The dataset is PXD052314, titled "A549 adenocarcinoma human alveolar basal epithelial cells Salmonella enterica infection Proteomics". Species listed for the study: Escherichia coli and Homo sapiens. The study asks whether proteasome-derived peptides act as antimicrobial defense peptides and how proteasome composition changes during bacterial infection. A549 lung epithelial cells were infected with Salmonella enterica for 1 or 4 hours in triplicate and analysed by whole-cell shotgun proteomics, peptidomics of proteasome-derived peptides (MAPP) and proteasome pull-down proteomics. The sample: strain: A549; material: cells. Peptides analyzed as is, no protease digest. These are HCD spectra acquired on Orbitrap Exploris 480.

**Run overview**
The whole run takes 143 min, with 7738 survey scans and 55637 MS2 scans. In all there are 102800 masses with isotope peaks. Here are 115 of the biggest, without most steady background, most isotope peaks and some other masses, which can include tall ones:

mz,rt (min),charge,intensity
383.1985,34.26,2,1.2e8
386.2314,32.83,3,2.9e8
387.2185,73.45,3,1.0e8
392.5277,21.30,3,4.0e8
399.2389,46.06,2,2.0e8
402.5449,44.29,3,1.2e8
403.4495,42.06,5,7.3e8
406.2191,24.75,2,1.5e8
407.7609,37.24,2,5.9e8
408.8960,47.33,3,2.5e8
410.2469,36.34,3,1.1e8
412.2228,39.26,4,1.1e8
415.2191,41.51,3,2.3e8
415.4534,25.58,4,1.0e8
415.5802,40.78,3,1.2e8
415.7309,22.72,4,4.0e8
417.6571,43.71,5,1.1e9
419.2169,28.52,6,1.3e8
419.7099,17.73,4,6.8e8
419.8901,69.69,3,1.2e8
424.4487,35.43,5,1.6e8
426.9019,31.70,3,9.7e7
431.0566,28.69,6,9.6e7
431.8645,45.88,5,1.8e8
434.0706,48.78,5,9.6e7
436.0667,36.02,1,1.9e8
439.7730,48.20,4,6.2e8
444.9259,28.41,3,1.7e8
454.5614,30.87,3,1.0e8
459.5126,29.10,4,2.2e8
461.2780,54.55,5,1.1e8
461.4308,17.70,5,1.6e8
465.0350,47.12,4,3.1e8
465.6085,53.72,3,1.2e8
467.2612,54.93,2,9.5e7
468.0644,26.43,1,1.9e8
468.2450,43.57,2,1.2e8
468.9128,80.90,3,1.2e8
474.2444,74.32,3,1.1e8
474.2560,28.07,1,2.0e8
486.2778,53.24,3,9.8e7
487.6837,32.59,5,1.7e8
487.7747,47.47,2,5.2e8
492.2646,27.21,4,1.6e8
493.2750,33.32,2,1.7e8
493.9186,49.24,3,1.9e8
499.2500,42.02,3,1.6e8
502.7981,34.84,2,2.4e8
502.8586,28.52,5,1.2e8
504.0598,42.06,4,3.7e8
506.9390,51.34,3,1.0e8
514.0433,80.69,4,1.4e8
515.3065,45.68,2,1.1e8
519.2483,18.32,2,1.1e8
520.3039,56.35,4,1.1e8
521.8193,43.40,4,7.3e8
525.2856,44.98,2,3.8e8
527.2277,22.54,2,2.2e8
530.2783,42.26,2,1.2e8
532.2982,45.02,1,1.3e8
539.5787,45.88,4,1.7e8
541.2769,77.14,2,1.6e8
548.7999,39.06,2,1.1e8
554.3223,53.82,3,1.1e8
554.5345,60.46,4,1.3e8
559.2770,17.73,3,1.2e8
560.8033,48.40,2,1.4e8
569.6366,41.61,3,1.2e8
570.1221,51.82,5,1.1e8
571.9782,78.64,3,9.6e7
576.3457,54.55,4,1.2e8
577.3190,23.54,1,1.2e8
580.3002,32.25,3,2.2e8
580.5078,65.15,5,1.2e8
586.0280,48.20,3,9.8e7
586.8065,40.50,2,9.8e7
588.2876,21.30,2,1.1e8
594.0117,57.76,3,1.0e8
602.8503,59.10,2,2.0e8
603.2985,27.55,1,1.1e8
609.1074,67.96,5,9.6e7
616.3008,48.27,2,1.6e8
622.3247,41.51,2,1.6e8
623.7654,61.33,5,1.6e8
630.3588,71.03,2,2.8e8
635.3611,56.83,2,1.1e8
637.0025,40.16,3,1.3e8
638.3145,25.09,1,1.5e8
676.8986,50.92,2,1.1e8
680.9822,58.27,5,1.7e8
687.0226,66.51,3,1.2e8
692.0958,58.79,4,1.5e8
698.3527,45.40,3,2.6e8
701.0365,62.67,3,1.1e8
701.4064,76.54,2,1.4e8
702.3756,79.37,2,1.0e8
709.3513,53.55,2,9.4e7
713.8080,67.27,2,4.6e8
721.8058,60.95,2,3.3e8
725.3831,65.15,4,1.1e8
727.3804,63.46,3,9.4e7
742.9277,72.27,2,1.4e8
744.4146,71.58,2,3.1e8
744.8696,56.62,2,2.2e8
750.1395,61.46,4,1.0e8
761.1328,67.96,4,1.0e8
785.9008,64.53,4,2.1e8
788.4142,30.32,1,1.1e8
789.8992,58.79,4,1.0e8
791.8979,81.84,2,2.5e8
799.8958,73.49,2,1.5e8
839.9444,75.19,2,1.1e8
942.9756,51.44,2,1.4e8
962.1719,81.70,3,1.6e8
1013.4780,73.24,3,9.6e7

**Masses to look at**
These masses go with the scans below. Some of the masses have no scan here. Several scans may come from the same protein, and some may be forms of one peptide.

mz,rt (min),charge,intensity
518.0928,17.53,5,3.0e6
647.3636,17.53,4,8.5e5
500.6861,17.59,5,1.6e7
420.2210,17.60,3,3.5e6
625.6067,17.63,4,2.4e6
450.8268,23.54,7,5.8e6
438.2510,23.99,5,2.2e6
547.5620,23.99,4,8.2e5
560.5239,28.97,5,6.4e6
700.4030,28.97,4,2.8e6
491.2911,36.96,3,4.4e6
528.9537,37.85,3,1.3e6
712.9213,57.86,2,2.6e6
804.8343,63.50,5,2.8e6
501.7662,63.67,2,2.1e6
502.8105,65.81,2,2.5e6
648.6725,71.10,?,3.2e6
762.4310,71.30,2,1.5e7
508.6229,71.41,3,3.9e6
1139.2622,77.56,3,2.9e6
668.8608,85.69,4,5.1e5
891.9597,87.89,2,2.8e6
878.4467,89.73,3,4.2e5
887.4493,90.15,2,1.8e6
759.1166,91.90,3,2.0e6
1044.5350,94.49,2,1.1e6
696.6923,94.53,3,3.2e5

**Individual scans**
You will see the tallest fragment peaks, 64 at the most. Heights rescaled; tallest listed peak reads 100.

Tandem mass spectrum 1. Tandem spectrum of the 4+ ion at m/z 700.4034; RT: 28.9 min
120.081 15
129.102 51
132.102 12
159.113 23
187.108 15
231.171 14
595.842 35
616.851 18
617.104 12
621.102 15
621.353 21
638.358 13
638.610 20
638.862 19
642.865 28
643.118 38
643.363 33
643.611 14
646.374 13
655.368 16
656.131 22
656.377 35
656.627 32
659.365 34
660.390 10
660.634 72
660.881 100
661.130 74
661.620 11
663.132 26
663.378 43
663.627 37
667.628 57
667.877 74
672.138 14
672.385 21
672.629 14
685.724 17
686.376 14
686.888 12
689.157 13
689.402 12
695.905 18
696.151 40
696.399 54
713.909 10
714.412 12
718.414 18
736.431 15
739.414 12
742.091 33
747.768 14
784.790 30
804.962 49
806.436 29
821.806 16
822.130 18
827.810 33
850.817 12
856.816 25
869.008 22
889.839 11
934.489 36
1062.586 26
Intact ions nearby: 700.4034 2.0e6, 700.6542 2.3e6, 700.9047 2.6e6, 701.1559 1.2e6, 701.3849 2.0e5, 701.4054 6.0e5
Top candidate: NRQFLFQKKHVGRSKAQVAKESVL
Probability correct: 0.99
Other possibilities: none found
Protein: SUMO-activating enzyme subunit 2 (UBA2, Q9UBT2)
Fragment assignments: 696.40 is parent-NH3++++ isotope, 804.96 is y15++, 696.15 is parent-NH3++++, 934.49 is b7+, 595.84 is b9++, 659.37 is b5+, 742.09 is b19+++, 827.81 is b21+++, 784.79 is b20+++, 806.44 is b6+, 1062.59 is b8+, 856.82 is b22+++, 869.01 is y16++, 695.91 is parent-H2O++++, 718.41 is b18+++, 655.37 is b10-H2O++, 736.43 is y14++, 120.08 is immonium F, 231.17 is y2+, 646.37 is y6+, 132.10 is y1+, 714.41 is b11++ isotope, 889.84 is b23+++, 713.91 is b11++

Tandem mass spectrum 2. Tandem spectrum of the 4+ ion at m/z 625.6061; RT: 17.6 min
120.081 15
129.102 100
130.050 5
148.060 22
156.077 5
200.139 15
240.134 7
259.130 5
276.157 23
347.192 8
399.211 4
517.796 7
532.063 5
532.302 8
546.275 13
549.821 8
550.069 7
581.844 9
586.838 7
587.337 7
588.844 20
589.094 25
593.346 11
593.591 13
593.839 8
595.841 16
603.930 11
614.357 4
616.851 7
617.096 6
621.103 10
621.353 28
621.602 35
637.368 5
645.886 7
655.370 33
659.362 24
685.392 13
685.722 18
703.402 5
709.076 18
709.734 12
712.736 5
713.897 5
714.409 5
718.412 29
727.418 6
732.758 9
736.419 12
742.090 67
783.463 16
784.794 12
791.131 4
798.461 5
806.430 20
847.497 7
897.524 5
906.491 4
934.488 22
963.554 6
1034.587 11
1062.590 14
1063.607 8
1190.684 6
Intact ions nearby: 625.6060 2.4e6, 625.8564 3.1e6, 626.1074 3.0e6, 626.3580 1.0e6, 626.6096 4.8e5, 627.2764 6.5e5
Against scan 1, the neutral mass is about 299.19 Da lighter. The peaks in common include that scan's b6+, b7+, b8+, b9++, b11++, b18+++, b19+++ and b20+++. Moved by the same mass, divided by the ion's charge: that scan's y6+ to 347.19 (y3+ here), y14++ to 586.84 (y11++ here), y15++ to 655.37 (y12++ here).
Top candidate: NRQFLFQKKHVGRSKAQVAKE
Probability correct: 0.99
Other possibilities: none found
Protein: SUMO-activating enzyme subunit 2 (UBA2, Q9UBT2)
Fragment assignments: 742.09 is b19+++, 621.60 is parent-NH3++++ isotope, 655.37 is y12++, 718.41 is b18+++, 621.35 is parent-NH3++++, 659.36 is b5+, 276.16 is y2+, 934.49 is b7+, 148.06 is y1+, 806.43 is b6+, 685.72 is b17+++ isotope, 783.46 is y14++, 595.84 is b9++, 200.14 is internal KA, 120.08 is immonium F, 1062.59 is b8+, 546.28 is b4+, 685.39 is b17+++, 784.79 is b20+++, 1034.59 is a8+, 621.10 is parent-H2O++++, 347.19 is y3+, 587.34 is b9-NH3++, 586.84 is y11++, 847.50 is y15++, 963.55 is b16++, 1190.68 is b9+, 130.05 is y1-H2O+, 259.13 is y2-NH3+, 713.90 is b11++, 614.36 is y16+++, 399.21 is b3+, 906.49 is a7+

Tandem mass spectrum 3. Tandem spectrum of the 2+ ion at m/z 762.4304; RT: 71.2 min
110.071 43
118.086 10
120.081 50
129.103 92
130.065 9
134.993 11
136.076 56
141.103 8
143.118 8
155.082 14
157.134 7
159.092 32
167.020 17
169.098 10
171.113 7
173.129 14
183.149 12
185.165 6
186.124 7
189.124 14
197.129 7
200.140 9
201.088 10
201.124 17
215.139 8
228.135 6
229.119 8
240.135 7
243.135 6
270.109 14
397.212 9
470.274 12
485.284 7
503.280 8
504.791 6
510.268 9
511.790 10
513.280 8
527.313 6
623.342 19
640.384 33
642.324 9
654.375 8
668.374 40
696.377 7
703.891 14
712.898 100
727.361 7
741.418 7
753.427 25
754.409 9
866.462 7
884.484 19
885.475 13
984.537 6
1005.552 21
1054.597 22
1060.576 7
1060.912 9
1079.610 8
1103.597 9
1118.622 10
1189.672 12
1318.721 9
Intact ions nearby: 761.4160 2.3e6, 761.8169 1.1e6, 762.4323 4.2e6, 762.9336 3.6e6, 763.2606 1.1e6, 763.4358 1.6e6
Top candidate: [+42.0106]-ALSRGLPRELAEAV
Probability correct: 0.90
Other possibilities: none found
Protein: SUMO-activating enzyme subunit 2 (UBA2, Q9UBT2)
Fragment assignments: 668.37 is b12++, 640.38 is b6+, 753.43 is parent-H2O++, 1054.60 is y10+, 1005.55 is b9-NH3+, 884.48 is y8+, 189.12 is y2+, 703.89 is b13++, 470.27 is b4+, 1189.67 is b11-NH3+, 1118.62 is b10-NH3+, 511.79 is b9++, 118.09 is y1+, 1318.72 is b12-NH3+, 510.27 is b5-NH3+, 503.28 is b9-NH3++, 171.11 is y2-H2O+

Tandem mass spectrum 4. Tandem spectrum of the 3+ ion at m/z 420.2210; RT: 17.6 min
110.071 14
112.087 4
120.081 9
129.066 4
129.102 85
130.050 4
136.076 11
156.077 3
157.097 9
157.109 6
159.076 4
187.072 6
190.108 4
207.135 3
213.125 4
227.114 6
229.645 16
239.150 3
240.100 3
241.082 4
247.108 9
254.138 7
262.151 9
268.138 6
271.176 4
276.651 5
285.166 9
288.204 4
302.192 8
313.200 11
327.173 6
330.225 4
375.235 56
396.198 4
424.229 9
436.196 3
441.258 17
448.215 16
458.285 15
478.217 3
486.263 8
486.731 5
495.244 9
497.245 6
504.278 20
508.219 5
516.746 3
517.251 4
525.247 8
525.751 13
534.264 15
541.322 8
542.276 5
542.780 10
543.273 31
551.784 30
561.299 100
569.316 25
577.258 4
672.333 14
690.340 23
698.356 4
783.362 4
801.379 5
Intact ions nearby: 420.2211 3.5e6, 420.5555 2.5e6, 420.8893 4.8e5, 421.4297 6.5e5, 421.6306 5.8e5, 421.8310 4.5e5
Top candidate: GVRQQEGESRL
Probability correct: 0.99
Other possibilities: none found
Protein: L-lactate dehydrogenase B chain (LDHB, P07195)
Fragment assignments: 561.30 is y5+, 129.10 is a2+, 375.24 is y3+, 543.27 is y9-NH3++, 551.78 is y9++, 569.32 is b5+, 690.34 is y6+, 504.28 is y4+, 441.26 is b4+, 672.33 is y6-H2O+, 313.20 is b3+, 542.78 is y9-H2O++, 157.10 is b2+, 424.23 is b4-NH3+, 285.17 is internal RQ, 541.32 is a5+, 486.26 is y4-H2O+, 187.07 is internal EG, 801.38 is y7-NH3+, 276.65 is b5-NH3++, 698.36 is b6+, 271.18 is y2-NH3+, 288.20 is y2+, 112.09 is immonium R-NH3, 159.08 is internal EG-CO

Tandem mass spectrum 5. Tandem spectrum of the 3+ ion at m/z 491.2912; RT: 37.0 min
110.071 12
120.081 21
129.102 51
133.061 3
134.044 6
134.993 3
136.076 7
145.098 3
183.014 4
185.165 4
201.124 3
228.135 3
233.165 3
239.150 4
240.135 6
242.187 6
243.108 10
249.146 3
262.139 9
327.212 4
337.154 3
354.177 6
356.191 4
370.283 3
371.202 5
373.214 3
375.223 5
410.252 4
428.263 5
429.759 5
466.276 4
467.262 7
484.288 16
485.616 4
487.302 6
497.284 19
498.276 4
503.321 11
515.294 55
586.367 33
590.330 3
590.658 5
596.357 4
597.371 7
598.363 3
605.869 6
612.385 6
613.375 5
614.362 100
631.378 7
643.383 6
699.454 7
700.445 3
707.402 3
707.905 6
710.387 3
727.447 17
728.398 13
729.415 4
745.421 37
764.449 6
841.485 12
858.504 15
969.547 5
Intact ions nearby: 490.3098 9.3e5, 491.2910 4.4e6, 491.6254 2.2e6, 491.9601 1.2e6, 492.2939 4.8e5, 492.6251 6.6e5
Top candidate: RGLTSVINQKLKD
Probability correct: 0.99
Other possibilities: none found
Protein: L-lactate dehydrogenase B chain (LDHB, P07195)
Fragment assignments: 614.36 is b6+, 515.29 is b5+, 745.42 is y6+, 586.37 is a6+, 497.28 is b5-H2O+, 727.45 is b7+, 484.29 is internal INQK, 858.50 is y7+, 728.40 is y6-NH3+, 841.49 is b8+, 503.32 is y4+, 243.11 is internal NQ, 262.14 is y2+, 699.45 is a7+, 631.38 is y5+, 487.30 is a5+, 605.87 is b11++, 242.19 is internal KL, 134.04 is y1+, 375.22 is y3+, 613.38 is y5-H2O+, 429.76 is y7++, 428.26 is b4+, 371.20 is internal NQK, 969.55 is b9+, 485.62 is parent-NH3+++, 356.19 is internal INQ, 410.25 is b4-H2O+, 327.21 is b3+, 596.36 is b6-H2O+, 370.28 is internal KLK, 373.21 is y6++, 249.15 is b5-H2O++, 228.14 is internal IN

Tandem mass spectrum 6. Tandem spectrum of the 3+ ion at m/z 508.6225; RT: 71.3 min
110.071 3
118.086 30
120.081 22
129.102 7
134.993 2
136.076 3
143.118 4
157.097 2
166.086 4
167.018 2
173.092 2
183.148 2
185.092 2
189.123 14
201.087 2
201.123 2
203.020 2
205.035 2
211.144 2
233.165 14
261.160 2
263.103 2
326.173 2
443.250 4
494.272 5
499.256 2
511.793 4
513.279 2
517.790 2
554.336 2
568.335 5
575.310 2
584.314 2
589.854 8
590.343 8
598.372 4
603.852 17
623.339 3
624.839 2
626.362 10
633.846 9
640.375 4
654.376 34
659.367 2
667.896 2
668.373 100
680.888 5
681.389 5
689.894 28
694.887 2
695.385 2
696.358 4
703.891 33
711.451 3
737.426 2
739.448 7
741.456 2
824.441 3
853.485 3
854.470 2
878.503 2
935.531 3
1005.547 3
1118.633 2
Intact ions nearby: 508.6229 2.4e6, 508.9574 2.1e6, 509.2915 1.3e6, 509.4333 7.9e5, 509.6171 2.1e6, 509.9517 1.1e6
Same neutral mass as scan 3, in a different charge state and at about the same time. Shared peaks include scan 3's b6+, b9++, b12++, b13++, y1+ and y2+.
Top candidate: [+42.0106]-ALSRGLPRELAEAV
Probability correct: 0.99
Other possibilities: none found
Protein: SUMO-activating enzyme subunit 2 (UBA2, Q9UBT2)
Fragment assignments: 668.37 is b12++, 703.89 is b13++, 118.09 is y1+, 603.85 is b11++, 189.12 is y2+, 568.34 is b10++, 640.38 is b6+, 511.79 is b9++, 1005.55 is b9-NH3+, 211.14 is internal LP, 173.09 is internal AE-CO, 695.39 is b13-H2O++ isotope, 183.15 is internal LP-CO, 694.89 is b13-H2O++, 201.09 is internal AE, 659.37 is b12-H2O++, 1118.63 is b10-NH3+, 201.12 is internal LS, 737.43 is b7+

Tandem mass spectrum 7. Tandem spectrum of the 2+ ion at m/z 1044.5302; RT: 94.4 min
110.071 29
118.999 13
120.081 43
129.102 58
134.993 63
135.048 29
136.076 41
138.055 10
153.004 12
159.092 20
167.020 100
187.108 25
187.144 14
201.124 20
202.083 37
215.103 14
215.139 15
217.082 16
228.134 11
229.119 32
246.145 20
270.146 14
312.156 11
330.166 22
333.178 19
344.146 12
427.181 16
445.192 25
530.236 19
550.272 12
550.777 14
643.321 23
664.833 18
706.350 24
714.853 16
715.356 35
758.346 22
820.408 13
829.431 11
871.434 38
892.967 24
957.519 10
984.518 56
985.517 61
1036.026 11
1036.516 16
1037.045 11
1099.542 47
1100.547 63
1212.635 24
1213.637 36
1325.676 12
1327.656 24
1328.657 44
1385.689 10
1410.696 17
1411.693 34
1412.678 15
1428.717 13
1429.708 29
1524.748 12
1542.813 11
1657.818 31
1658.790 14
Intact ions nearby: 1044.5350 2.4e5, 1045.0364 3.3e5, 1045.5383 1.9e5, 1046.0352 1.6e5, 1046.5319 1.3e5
Top candidate: TGFSHIDLIDLDTIDVSNL
Probability correct: 0.99
Other possibilities: none found
Protein: SUMO-activating enzyme subunit 2 (UBA2, Q9UBT2)
Fragment assignments: 1100.55 is b10+ isotope, 985.52 is b9+ isotope, 984.52 is b9+, 1099.54 is b10+, 120.08 is immonium F, 871.43 is b8+, 1213.64 is b11+ isotope, 229.12 is y2-NH3+, 110.07 is immonium H, 445.19 is internal DLDT, 1212.64 is b11+, 1327.66 is b12+, 643.32 is b6+, 330.17 is internal LDT, 758.35 is b7+, 246.15 is y2+, 333.18 is y3+, 530.24 is b5+, 1410.70 is b13-H2O+, 714.85 is b13++, 550.78 is b10++ isotope, 1428.72 is b13+, 344.15 is internal DLD, 550.27 is b10++, 228.13 is y2-H2O+, 312.16 is internal LDT-H2O, 1036.03 is parent-NH3++

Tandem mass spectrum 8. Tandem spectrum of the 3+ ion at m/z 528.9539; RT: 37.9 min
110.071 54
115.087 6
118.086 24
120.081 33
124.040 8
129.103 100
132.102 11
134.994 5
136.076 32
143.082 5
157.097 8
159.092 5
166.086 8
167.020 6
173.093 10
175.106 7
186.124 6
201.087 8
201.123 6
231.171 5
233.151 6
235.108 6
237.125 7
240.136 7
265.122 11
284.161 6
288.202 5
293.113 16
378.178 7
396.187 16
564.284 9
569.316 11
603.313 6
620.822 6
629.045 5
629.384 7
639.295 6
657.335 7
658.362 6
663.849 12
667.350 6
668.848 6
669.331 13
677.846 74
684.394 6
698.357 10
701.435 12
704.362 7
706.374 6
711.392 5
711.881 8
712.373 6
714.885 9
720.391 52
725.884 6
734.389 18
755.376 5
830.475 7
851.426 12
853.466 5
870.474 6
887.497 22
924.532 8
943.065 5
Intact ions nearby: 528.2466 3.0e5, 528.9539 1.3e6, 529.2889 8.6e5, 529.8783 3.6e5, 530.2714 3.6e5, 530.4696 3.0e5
Relative to scan 4, this peptide measures about 326.20 Da heavier. The peaks in common include scan 4's b2+, b5+ and b6+. Moved by the same mass, divided by the ion's charge: that scan's y3+ to 701.44 (y6+ here), y4+ to 830.48 (y7+ here), y5+ to 887.50 (y8+ here), y9++ to 714.89 (y12++ here).
Top candidate: GVRQQEGESRLNLV
Probability correct: 0.99
Other possibilities: none found
Protein: L-lactate dehydrogenase B chain (LDHB, P07195)
Fragment assignments: 129.10 is a2+, 677.85 is b12++, 118.09 is y1+, 887.50 is y8+, 734.39 is b13++, 669.33 is b12-NH3++, 701.44 is y6+, 569.32 is b5+, 698.36 is b6+, 714.89 is y12++, 564.28 is b10++, 157.10 is b2+, 830.48 is y7+, 706.37 is y12-NH3++, 668.85 is b12-H2O++, 870.47 is y8-NH3+, 620.82 is b11++, 725.88 is b13-NH3++, 755.38 is b7+, 231.17 is y2+

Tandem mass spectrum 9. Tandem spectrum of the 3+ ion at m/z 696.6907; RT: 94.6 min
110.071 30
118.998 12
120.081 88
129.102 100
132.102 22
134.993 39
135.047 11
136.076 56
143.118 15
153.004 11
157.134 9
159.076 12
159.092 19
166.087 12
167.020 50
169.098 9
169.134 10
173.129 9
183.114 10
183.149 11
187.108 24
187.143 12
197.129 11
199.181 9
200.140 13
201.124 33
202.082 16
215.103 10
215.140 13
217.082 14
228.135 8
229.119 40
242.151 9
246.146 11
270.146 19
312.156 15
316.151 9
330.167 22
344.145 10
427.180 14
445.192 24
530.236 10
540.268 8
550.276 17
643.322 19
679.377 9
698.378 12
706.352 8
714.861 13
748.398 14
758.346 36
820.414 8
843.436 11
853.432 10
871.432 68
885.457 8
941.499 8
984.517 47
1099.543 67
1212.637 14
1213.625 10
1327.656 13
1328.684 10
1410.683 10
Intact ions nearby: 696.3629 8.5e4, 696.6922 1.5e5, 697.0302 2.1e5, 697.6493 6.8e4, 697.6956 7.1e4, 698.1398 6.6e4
The same neutral mass as scan 7, at another charge and at about the same time. Recurring here: that scan's b8+, b9+, b10+, b10++, b11+, b12+, b13++ and y2+.
Top candidate: TGFSHIDLIDLDTIDVSNL
Probability correct: 0.99
Other possibilities: none found
Protein: SUMO-activating enzyme subunit 2 (UBA2, Q9UBT2)
Fragment assignments: 120.08 is immonium F, 871.43 is b8+, 1099.54 is b10+, 984.52 is b9+, 229.12 is y2-NH3+, 758.35 is b7+, 110.07 is immonium H, 445.19 is internal DLDT, 187.11 is internal VS, 132.10 is y1+, 330.17 is internal LDT, 643.32 is b6+, 550.28 is b10++, 202.08 is internal SN, 312.16 is internal LDT-H2O, 1212.64 is b11+, 217.08 is internal DT, 714.86 is b13++, 215.14 is internal TI, 1327.66 is b12+, 187.14 is internal TI-CO, 159.08 is b2+, 246.15 is y2+, 843.44 is a8+, 197.13 is internal TI-H2O, 1410.68 is b13-H2O+, 344.15 is internal DLD, 530.24 is b5+, 215.10 is internal DV, 316.15 is y3-NH3+, 169.10 is internal VS-H2O, 228.14 is y2-H2O+

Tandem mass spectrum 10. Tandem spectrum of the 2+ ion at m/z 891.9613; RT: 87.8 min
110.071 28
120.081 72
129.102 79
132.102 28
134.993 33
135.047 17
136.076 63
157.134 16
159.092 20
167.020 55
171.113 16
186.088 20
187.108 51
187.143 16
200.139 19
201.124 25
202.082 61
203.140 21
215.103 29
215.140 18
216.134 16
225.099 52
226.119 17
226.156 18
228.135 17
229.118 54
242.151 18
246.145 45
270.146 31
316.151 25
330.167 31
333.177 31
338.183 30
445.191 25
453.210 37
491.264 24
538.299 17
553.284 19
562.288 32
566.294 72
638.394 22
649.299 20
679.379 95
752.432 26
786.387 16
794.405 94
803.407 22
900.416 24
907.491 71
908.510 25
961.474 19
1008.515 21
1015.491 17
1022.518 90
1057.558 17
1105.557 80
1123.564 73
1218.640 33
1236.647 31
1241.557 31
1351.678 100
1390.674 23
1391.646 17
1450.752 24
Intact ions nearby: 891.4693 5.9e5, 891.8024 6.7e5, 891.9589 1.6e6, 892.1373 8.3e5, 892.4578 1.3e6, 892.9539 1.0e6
Relative to scan 7, the neutral mass is about 305.14 Da lighter. The peaks in common include scan 7's y2+ and y3+. Moved by the same mass: scan 7's b5+ to 225.10 (b2+ here), b6+ to 338.18 (b3+ here), b7+ to 453.21 (b4+ here), b8+ to 566.29 (b5+ here), b9+ to 679.38 (b6+ here).
Top candidate: SHIDLIDLDTIDVSNL
Probability correct: 0.99
Other possibilities: none found
Protein: SUMO-activating enzyme subunit 2 (UBA2, Q9UBT2)
Fragment assignments: 1351.68 is b12+, 679.38 is b6+, 794.41 is b7+, 1022.52 is b9+, 1105.56 is b10-H2O+, 1123.56 is b10+, 566.29 is b5+, 907.49 is b8+, 202.08 is internal SN, 229.12 is y2-NH3+, 225.10 is b2+, 187.11 is internal VS, 246.15 is y2+, 453.21 is b4+, 1218.64 is b11-H2O+, 562.29 is b10++, 330.17 is internal LDT, 333.18 is y3+, 1236.65 is b11+, 338.18 is b3+, 215.10 is internal DV, 110.07 is immonium H, 132.10 is y1+, 445.19 is internal DLDT, 316.15 is y3-NH3+, 1450.75 is b13+, 553.28 is b10-H2O++, 215.14 is internal TI, 538.30 is a5+, 228.14 is y2-H2O+, 187.14 is internal TI-CO
Apparently also in the isolation window: SKFQPQSPDFLDITNPKAVLENAL (3+), giving 203.14 is y2+, 216.13 is b2+, 491.26 is b4+, 803.41 is b7+, 1015.49 is b9+, 1390.67 is b12+

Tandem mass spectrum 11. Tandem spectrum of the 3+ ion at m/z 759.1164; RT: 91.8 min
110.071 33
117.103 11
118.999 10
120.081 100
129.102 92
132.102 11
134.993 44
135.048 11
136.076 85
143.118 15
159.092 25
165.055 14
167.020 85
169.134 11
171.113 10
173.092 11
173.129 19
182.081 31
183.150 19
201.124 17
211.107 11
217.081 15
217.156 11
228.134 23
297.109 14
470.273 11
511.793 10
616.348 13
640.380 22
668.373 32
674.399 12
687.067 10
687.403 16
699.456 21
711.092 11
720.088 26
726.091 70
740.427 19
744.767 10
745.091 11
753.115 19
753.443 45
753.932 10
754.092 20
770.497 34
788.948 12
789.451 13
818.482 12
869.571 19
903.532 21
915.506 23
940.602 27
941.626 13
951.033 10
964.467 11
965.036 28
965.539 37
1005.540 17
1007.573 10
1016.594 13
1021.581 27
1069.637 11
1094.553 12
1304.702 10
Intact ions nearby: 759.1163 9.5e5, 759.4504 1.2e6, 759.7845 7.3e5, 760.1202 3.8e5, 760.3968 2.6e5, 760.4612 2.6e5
Compared with scan 3, the neutral mass is about 751.48 Da heavier. The peaks in common include scan 3's b4+, b6+, b9++ and b12++. Shifted by that mass: that scan's y1+ to 869.57 (y9+ here), y2+ to 940.60 (y10+ here).
Top candidate: [+42.0106]-ALSRGLPRELAEAVAGGRVLVV
Probability correct: 0.90
Other possibilities: none found
Protein: SUMO-activating enzyme subunit 2 (UBA2, Q9UBT2)
Fragment assignments: 753.44 is parent-NH3+++, 965.54 is b19-NH3++ isotope, 770.50 is y8+, 668.37 is b12++, 965.04 is b19-NH3++, 1021.58 is b20-NH3++, 940.60 is y10+, 915.51 is b18-NH3++, 228.13 is internal VAG, 640.38 is b6+, 903.53 is y18++, 699.46 is y7+, 753.12 is parent-H2O+++, 869.57 is y9+, 1005.54 is b9-NH3+, 789.45 is b15++ isotope, 1016.59 is y20-NH3++, 818.48 is y16++, 788.95 is b15++, 1069.64 is y11+, 217.16 is y2+, 470.27 is b4+, 511.79 is b9++

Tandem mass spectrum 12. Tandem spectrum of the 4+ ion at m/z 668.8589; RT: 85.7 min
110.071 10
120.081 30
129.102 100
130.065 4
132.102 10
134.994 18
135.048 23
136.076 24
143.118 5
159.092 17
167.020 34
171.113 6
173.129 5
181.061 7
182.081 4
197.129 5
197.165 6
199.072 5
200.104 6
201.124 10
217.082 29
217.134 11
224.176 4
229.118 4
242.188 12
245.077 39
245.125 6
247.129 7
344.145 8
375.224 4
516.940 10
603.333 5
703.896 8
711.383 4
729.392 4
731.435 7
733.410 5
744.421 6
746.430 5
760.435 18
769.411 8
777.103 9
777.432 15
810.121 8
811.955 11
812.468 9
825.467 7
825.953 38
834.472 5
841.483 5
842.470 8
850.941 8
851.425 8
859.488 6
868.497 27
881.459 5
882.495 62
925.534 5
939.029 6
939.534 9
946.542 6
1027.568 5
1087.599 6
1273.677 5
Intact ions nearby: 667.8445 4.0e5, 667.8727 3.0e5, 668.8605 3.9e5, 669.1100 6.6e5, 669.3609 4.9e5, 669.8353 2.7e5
Top candidate: DEVAQLKKSADTLWDIQKDLKDL
Probability correct: 0.99
Other possibilities: none found
Protein: L-lactate dehydrogenase B chain (LDHB, P07195)
Fragment assignments: 245.08 is b2+, 217.08 is a2+, 159.09 is immonium W, 777.43 is y20+++ isotope, 132.10 is y1+, 777.10 is y20+++, 810.12 is y21+++, 344.15 is b3+, 842.47 is y7-NH3+, 731.44 is y6+, 247.13 is y2+, 1087.60 is y9+, 859.49 is y7+, 841.48 is y7-H2O+, 603.33 is y5+, 1273.68 is y10+, 229.12 is y2-H2O+, 375.22 is y3+

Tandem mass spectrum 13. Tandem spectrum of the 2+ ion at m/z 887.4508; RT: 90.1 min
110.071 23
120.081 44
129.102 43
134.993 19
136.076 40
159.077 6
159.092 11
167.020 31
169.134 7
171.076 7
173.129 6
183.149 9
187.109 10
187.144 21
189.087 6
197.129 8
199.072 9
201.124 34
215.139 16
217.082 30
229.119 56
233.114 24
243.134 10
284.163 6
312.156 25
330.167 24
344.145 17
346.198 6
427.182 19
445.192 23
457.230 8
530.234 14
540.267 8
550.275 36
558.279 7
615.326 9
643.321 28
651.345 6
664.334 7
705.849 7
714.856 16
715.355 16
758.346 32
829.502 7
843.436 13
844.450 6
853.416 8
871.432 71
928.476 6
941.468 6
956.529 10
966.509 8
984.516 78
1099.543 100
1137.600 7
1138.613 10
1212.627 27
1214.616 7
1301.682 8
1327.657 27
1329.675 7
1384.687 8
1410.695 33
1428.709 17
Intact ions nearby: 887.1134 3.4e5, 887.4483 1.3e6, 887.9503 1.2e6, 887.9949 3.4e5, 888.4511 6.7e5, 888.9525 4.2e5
Relative to scan 7, this peptide measures about 314.16 Da lighter. Shared peaks include that scan's b8+, b9+, b10+, b10++, b11+, b12+, b13+ and b13++.
Top candidate: TGFSHIDLIDLDTIDV
Probability correct: 0.99
Other possibilities: none found
Protein: SUMO-activating enzyme subunit 2 (UBA2, Q9UBT2)
Fragment assignments: 1099.54 is b10+, 984.52 is b9+, 871.43 is b8+, 229.12 is internal ID, 120.08 is immonium F, 550.28 is b10++, 201.12 is internal ID-CO, 1410.70 is b13-H2O+, 758.35 is b7+, 217.08 is internal DT, 643.32 is b6+, 1212.63 is b11+, 1327.66 is b12+, 312.16 is internal LDT-H2O, 233.11 is y2+, 330.17 is internal LDT, 445.19 is internal DLDT, 110.07 is immonium H, 187.14 is internal TI-CO, 344.15 is internal DLD, 1428.71 is b13+, 715.36 is b13++ isotope, 215.14 is internal TI, 714.86 is b13++, 530.23 is b5+, 843.44 is a8+, 615.33 is a6+, 199.07 is internal DT-H2O, 966.51 is b9-H2O+, 853.42 is b8-H2O+, 197.13 is internal TI-H2O, 457.23 is internal DLID, 664.33 is b12++, 705.85 is b13-H2O++, 346.20 is y3+, 159.08 is b2+, 189.09 is internal DT-CO

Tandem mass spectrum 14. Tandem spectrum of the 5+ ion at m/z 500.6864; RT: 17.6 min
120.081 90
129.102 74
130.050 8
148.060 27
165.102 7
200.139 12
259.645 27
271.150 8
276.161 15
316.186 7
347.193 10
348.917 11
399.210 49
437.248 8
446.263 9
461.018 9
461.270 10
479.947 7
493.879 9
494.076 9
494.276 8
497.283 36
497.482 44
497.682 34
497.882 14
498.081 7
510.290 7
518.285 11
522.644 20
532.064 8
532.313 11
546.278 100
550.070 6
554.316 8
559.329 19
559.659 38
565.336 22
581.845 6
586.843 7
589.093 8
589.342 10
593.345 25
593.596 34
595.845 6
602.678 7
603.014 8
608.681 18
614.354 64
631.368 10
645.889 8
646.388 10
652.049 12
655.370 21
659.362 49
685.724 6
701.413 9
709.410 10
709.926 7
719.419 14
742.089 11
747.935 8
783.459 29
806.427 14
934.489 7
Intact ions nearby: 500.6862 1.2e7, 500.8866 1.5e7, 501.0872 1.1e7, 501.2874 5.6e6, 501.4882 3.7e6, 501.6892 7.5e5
The same neutral mass as scan 2, at another charge and at about the same time. Recurring here: scan 2's b9++, b19+++, y1+, y3+, y11++, y12++, y14++ and y16+++.
Top candidate: NRQFLFQKKHVGRSKAQVAKE
Probability correct: 0.99
Other possibilities: none found
Protein: SUMO-activating enzyme subunit 2 (UBA2, Q9UBT2)
Fragment assignments: 546.28 is b4+, 120.08 is immonium F, 614.35 is y16+++, 399.21 is b3+, 659.36 is b5+, 497.48 is parent-NH3^5 isotope, 497.28 is parent-NH3^5, 497.68 is parent-NH3^5 2nd isotope, 783.46 is y14++, 148.06 is y1+, 565.34 is y15+++, 655.37 is y12++, 522.64 is y14+++, 719.42 is y13++, 497.88 is parent-NH3^5 3rd isotope, 806.43 is b6+, 200.14 is internal KA, 652.05 is y17+++, 742.09 is b19+++, 518.29 is a4+, 631.37 is a5+, 347.19 is y3+, 446.26 is y4+, 130.05 is y1-H2O+, 437.25 is y12+++, 271.15 is b2+, 479.95 is y13+++, 934.49 is b7+, 586.84 is y11++, 595.85 is b9++

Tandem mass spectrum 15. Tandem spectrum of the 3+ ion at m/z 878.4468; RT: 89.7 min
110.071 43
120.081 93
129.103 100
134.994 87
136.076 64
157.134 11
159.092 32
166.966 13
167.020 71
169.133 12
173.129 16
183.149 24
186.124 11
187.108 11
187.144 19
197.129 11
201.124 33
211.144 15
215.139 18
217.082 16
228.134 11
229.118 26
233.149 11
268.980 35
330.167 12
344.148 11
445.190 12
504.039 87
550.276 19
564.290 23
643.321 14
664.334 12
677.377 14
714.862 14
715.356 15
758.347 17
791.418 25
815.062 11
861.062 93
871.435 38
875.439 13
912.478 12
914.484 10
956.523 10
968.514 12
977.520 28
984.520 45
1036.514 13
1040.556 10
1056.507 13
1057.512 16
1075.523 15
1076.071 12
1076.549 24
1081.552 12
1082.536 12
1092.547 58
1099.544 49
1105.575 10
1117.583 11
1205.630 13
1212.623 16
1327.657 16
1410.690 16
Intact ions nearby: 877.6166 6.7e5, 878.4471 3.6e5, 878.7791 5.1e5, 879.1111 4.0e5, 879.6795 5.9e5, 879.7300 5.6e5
Compared with scan 9, the neutral mass is about 545.27 Da heavier. Recurring here: that scan's b7+, b8+, b9+, b10+, b10++, b11+, b12+ and b13++. Moved by the same mass: that scan's y1+ to 677.38 (y5+ here), y2+ to 791.42 (y6+ here).
Top candidate: TGFSHIDLIDLDTIDVSNLNRQF
Probability correct: 0.99
Other possibilities: none found
Protein: SUMO-activating enzyme subunit 2 (UBA2, Q9UBT2)
Fragment assignments: 120.08 is immonium F, 1092.55 is y9+, 1099.54 is b10+, 984.52 is b9+, 110.07 is immonium H, 871.44 is b8+, 977.52 is y8+, 791.42 is y6+, 564.29 is y4+, 550.28 is b10++, 758.35 is b7+, 1327.66 is b12+, 1410.69 is b13-H2O+, 1212.62 is b11+, 1075.52 is y9-NH3+, 677.38 is y5+, 643.32 is b6+, 714.86 is b13++, 1205.63 is y10+, 330.17 is internal LDT, 664.33 is b12++, 344.15 is internal DLD, 956.52 is a9+

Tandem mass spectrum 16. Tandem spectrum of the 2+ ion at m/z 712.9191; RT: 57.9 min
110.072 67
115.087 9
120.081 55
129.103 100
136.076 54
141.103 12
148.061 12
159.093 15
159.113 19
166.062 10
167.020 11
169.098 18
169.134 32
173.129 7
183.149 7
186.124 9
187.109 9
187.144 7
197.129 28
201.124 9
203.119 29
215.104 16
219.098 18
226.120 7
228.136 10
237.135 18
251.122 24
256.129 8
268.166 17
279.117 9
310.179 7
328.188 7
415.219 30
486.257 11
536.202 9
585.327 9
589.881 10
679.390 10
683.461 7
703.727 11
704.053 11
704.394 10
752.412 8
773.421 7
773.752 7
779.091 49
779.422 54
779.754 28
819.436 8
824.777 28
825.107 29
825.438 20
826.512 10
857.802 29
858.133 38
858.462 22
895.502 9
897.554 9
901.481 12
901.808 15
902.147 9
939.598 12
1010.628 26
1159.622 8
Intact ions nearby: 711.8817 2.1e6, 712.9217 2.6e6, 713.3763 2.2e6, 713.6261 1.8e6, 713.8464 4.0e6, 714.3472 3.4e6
Top candidate: [+42.0106]-ATLKEKLIAPVAE
Probability correct: 0.85
Other possibilities: none found
Protein: L-lactate dehydrogenase B chain (LDHB, P07195)
Fragment assignments: 415.22 is y4+, 1010.63 is b9+, 219.10 is y2+, 215.10 is b2+, 939.60 is b8+, 148.06 is y1+, 486.26 is y5+, 826.51 is b7+, 585.33 is b5+, 187.11 is a2+, 310.18 is b3-H2O+, 328.19 is b3+

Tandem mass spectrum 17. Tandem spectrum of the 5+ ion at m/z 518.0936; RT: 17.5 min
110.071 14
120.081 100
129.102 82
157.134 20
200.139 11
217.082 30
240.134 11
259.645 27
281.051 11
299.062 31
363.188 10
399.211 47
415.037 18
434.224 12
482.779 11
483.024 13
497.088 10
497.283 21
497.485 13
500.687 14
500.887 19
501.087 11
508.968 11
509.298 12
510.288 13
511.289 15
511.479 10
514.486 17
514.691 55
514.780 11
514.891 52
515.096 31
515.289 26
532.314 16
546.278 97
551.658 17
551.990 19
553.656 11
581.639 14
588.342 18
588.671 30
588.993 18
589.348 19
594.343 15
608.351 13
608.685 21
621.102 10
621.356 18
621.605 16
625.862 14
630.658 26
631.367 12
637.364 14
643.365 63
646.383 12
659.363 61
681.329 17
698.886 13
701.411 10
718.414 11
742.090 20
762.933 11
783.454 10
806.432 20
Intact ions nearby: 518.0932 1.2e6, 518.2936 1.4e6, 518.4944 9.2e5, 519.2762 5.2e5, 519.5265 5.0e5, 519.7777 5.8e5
Compared with scan 14, the neutral mass is about 87.04 Da heavier. The peaks in common include scan 14's b3+, b4+, b5+, b6+ and b19+++. Shifted by that mass, divided by the ion's charge: scan 14's y3+ to 434.22 (y4+ here), y12++ to 698.89 (y13++ here), y13++ to 762.93 (y14++ here), y14+++ to 551.66 (y15+++ here), y15+++ to 594.34 (y16+++ here).
Top candidate: NRQFLFQKKHVGRSKAQVAKES
Probability correct: 0.90
Other possibilities: none found
Protein: SUMO-activating enzyme subunit 2 (UBA2, Q9UBT2)
Fragment assignments: 120.08 is immonium F, 546.28 is b4+, 643.37 is y17+++, 659.36 is b5+, 514.69 is parent-NH3^5, 514.89 is parent-NH3^5 isotope, 399.21 is b3+, 515.10 is parent-NH3^5 2nd isotope, 217.08 is y2-H2O+, 806.43 is b6+, 742.09 is b19+++, 551.99 is y15+++ isotope, 621.36 is y12-H2O++, 514.49 is parent-H2O^5, 551.66 is y15+++, 594.34 is y16+++, 110.07 is immonium H, 698.89 is y13++, 434.22 is y4+, 631.37 is a5+, 200.14 is internal KA, 718.41 is b18+++, 762.93 is y14++, 363.19 is y3+

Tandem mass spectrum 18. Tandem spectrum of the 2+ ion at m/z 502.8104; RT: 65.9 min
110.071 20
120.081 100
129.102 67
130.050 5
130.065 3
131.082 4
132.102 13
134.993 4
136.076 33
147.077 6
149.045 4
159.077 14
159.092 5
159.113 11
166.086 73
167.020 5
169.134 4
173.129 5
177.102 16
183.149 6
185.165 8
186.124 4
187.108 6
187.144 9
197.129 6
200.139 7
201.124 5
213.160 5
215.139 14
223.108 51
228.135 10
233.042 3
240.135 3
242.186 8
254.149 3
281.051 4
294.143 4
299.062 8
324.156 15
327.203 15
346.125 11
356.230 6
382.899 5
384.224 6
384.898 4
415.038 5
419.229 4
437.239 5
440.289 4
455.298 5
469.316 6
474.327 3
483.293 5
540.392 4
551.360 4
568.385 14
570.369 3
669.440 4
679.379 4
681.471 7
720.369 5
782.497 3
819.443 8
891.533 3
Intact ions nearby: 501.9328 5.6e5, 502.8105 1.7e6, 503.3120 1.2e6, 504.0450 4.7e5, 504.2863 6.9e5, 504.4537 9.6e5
Top candidate: LKNLVLTGF
Probability correct: 0.99
Other possibilities: none found
Protein: SUMO-activating enzyme subunit 2 (UBA2, Q9UBT2)
Fragment assignments: 120.08 is immonium F, 166.09 is y1+, 223.11 is y2+, 324.16 is y3+, 327.20 is internal NLV, 159.08 is internal TG, 215.14 is internal LT, 568.39 is b5+, 228.14 is internal NL, 187.14 is internal LT-CO, 242.19 is b2+, 185.17 is internal LV-CO, 681.47 is b6+, 200.14 is internal NL-CO, 469.32 is b4+, 356.23 is b3+, 197.13 is internal LT-H2O, 213.16 is internal LV, 437.24 is y4+, 455.30 is internal KNLV, 540.39 is a5+, 131.08 is internal TG-CO, 440.29 is internal NLVL, 551.36 is b5-NH3+, 419.23 is y4-H2O+, 891.53 is y8+

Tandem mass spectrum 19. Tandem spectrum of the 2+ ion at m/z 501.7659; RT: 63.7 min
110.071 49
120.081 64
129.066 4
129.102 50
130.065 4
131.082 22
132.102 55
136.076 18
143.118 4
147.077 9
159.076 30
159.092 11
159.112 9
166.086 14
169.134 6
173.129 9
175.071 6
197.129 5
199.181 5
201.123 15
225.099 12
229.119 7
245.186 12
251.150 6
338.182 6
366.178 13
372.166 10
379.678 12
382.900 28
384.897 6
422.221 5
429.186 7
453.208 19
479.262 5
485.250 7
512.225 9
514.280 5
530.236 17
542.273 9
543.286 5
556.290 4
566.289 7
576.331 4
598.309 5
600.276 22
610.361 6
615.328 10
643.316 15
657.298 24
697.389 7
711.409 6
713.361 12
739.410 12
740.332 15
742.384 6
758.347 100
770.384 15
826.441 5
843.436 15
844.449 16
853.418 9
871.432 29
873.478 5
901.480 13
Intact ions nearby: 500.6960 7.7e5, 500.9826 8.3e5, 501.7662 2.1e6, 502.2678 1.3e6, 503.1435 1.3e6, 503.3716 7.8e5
Compared with scan 13, the neutral mass is about 771.37 Da lighter. Shared peaks include that scan's b2+, b5+, b6+, b7+ and b8+.
Top candidate: TGFSHIDLI
Probability correct: 0.99
Other possibilities: none found
Protein: SUMO-activating enzyme subunit 2 (UBA2, Q9UBT2)
Fragment assignments: 758.35 is b7+, 120.08 is immonium F, 132.10 is y1+, 110.07 is immonium H, 159.08 is b2+, 871.43 is b8+, 131.08 is a2+, 453.21 is internal SHID, 530.24 is b5+, 643.32 is b6+, 201.12 is internal ID-CO, 740.33 is b7-H2O+, 843.44 is a8+, 366.18 is internal HID, 901.48 is y8+, 225.10 is internal SH, 245.19 is y2+, 379.68 is b7++, 372.17 is internal FSH, 615.33 is a6+, 853.42 is b8-H2O+, 512.23 is b5-H2O+, 429.19 is internal GFSH, 229.12 is internal ID, 697.39 is y6+, 485.25 is internal FSHI, 338.18 is internal SHI, 610.36 is y5+, 251.15 is internal HI, 826.44 is y7-H2O+, 479.26 is internal HIDL

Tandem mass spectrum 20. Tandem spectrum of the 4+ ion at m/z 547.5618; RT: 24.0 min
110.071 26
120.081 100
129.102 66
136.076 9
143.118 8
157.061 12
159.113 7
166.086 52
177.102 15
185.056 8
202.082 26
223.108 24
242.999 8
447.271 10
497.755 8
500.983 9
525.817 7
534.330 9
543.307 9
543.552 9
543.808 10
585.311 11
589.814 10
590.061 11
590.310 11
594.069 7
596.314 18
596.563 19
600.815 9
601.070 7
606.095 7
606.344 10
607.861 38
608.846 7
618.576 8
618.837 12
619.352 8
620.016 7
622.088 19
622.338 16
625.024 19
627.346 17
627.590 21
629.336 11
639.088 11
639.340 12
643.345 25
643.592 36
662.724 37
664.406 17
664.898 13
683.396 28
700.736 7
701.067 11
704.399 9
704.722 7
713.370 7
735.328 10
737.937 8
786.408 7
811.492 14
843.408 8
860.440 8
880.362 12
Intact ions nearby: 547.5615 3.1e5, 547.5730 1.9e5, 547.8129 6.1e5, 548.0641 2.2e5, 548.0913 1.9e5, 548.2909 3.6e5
Top candidate: SNLNRQFLFQKKHVGRSK
Probability correct: 0.99
Other possibilities: none found
Protein: SUMO-activating enzyme subunit 2 (UBA2, Q9UBT2)
Fragment assignments: 120.08 is immonium F, 129.10 is y1-H2O+, 607.86 is y10++, 662.72 is y16+++, 683.40 is y6+, 202.08 is b2+, 110.07 is immonium H, 625.02 is y15+++, 664.41 is y11++, 811.49 is y7+, 701.07 is y17+++ isotope, 585.31 is b5+, 447.27 is y4+, 543.31 is parent-NH3++++, 534.33 is y9++, 860.44 is b7+, 737.94 is y12++, 843.41 is b7-NH3+, 185.06 is b2-NH3+, 525.82 is y9-NH3++, 713.37 is b6+, 700.74 is y17+++

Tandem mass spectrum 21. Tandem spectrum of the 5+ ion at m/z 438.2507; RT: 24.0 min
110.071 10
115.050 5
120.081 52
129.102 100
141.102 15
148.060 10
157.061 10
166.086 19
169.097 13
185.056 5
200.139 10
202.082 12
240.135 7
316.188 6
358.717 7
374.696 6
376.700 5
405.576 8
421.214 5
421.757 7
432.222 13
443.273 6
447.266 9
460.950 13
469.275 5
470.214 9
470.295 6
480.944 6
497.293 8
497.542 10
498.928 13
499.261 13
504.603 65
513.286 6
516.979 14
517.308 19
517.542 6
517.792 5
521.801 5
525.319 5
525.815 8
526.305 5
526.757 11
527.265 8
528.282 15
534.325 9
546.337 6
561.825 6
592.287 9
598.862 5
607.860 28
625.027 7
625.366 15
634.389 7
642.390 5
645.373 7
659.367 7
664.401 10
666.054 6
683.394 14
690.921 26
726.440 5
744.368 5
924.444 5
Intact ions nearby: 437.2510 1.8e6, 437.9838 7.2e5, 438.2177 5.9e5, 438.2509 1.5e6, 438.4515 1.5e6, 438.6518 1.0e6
The same neutral mass as scan 20, in a different charge state and at about the same time. The peaks in common include that scan's b2+, y4+, y6+, y9++, y10++, y11++ and y15+++.
Top candidate: SNLNRQFLFQKKHVGRSK
Probability correct: 0.99
Other possibilities: none found
Protein: SUMO-activating enzyme subunit 2 (UBA2, Q9UBT2)
Fragment assignments: 129.10 is y1-H2O+, 120.08 is immonium F, 607.86 is y10++, 683.39 is y6+, 202.08 is b2+, 664.40 is y11++, 110.07 is immonium H, 534.33 is y9++, 447.27 is y4+, 525.82 is y9-NH3++, 405.58 is y10+++, 625.03 is y15+++, 443.27 is y11+++, 470.30 is y8++, 546.34 is y5+, 525.32 is y9-H2O++, 185.06 is b2-NH3+

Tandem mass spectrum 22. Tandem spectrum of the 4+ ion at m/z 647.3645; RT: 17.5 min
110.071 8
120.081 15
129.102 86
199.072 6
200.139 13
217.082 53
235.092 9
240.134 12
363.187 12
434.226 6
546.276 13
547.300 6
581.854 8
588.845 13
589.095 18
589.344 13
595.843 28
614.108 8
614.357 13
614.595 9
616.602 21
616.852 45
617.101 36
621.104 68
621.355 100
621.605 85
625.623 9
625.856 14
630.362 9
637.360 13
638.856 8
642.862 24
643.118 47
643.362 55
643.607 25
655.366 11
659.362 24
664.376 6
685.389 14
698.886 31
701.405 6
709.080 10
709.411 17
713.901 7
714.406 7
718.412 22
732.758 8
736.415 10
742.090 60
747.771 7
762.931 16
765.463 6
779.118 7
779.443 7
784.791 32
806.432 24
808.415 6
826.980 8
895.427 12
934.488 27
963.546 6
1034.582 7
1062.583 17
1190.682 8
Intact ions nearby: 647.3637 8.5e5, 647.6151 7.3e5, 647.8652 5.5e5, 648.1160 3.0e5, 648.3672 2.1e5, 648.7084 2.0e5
Same neutral mass as scan 17, at another charge and at about the same time. Shared peaks include scan 17's b6+, b18+++, b19+++, y3+, y4+, y13++, y14++ and y17+++.
Top candidate: NRQFLFQKKHVGRSKAQVAKES
Probability correct: 0.99
Other possibilities: none found
Protein: SUMO-activating enzyme subunit 2 (UBA2, Q9UBT2)
Fragment assignments: 621.36 is y12-H2O++, 742.09 is b19+++, 643.36 is y17+++, 217.08 is y2-H2O+, 643.12 is parent-H2O++++ isotope, 784.79 is b20+++, 698.89 is y13++, 595.84 is b9++, 934.49 is b7+, 806.43 is b6+, 659.36 is b5+, 642.86 is parent-H2O++++, 718.41 is b18+++, 1062.58 is b8+, 762.93 is y14++, 120.08 is immonium F, 685.39 is b17+++, 546.28 is b4+, 200.14 is internal KA, 363.19 is y3+, 655.37 is b10-H2O++, 235.09 is y2+, 630.36 is y12++, 826.98 is y15++, 110.07 is immonium H, 1190.68 is b9+, 1034.58 is a8+, 714.41 is b11++ isotope, 713.90 is b11++, 963.55 is b16++, 434.23 is y4+, 664.38 is b10++

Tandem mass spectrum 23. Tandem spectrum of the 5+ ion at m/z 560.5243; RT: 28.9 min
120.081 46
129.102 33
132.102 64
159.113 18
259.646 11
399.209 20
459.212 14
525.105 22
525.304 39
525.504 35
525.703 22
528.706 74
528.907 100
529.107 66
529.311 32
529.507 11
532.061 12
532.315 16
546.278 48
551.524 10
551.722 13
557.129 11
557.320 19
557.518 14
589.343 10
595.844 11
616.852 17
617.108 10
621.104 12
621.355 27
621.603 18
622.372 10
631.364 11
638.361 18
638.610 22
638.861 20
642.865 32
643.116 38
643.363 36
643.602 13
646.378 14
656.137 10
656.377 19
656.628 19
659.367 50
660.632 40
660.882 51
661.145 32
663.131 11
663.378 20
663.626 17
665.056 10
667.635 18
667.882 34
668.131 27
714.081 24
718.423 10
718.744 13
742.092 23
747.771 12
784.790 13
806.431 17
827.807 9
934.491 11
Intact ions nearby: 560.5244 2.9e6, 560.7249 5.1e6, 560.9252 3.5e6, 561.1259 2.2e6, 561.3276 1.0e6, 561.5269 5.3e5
Same neutral mass as scan 1, at another charge and at about the same time. The peaks in common include scan 1's b6+, b7+, b9++, b19+++, b20+++, b21+++, y1+ and y6+.
Top candidate: NRQFLFQKKHVGRSKAQVAKESVL
Probability correct: 0.90
Other possibilities: none found
Protein: SUMO-activating enzyme subunit 2 (UBA2, Q9UBT2)
Fragment assignments: 132.10 is y1+, 659.37 is b5+, 546.28 is b4+, 120.08 is immonium F, 714.08 is y19+++, 742.09 is b19+++, 399.21 is b3+, 806.43 is b6+, 646.38 is y6+, 784.79 is b20+++, 595.84 is b9++, 934.49 is b7+, 631.36 is a5+, 622.37 is y17+++, 665.06 is y18+++, 827.81 is b21+++

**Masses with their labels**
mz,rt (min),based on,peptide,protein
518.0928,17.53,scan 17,NRQFLFQKKHVGRSKAQVAKES,UBA2
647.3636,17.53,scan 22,NRQFLFQKKHVGRSKAQVAKES,UBA2
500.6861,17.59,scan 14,NRQFLFQKKHVGRSKAQVAKE,UBA2
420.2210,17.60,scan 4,GVRQQEGESRL,LDHB
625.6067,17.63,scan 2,NRQFLFQKKHVGRSKAQVAKE,UBA2
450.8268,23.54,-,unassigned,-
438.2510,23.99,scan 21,SNLNRQFLFQKKHVGRSK,UBA2
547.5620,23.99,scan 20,SNLNRQFLFQKKHVGRSK,UBA2
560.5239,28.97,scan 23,NRQFLFQKKHVGRSKAQVAKESVL,UBA2
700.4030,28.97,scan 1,NRQFLFQKKHVGRSKAQVAKESVL,UBA2
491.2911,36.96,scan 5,RGLTSVINQKLKD,LDHB
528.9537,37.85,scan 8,GVRQQEGESRLNLV,LDHB
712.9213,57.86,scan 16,[+42.0106]-ATLKEKLIAPVAE,LDHB
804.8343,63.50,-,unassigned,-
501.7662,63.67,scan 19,TGFSHIDLI,UBA2
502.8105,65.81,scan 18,LKNLVLTGF,UBA2
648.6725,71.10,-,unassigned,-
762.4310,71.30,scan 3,[+42.0106]-ALSRGLPRELAEAV,UBA2
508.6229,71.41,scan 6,[+42.0106]-ALSRGLPRELAEAV,UBA2
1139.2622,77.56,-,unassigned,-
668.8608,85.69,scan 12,DEVAQLKKSADTLWDIQKDLKDL,LDHB
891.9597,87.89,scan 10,SHIDLIDLDTIDVSNL,UBA2
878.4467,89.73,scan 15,TGFSHIDLIDLDTIDVSNLNRQF,UBA2
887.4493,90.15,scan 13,TGFSHIDLIDLDTIDV,UBA2
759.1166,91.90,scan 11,[+42.0106]-ALSRGLPRELAEAVAGGRVLVV,UBA2
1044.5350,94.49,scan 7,TGFSHIDLIDLDTIDVSNL,UBA2
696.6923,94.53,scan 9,TGFSHIDLIDLDTIDVSNL,UBA2

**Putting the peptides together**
- Scans 1, 2, 3, 6, 7, 9, 10, 11, 13, 14, 15, 17, 18, 19, 20, 21, 22 and 23: 12 peptides of SUMO-activating enzyme subunit 2 (UBA2, Q9UBT2). These scans cover residues 2-23 and 33-81 of its 640 residues.
- Scans 4, 5, 8, 12 and 16: 5 peptides of L-lactate dehydrogenase B chain (LDHB, P07195). These scans cover residues 2-14, 98-111 and 299-334 of its 334 residues.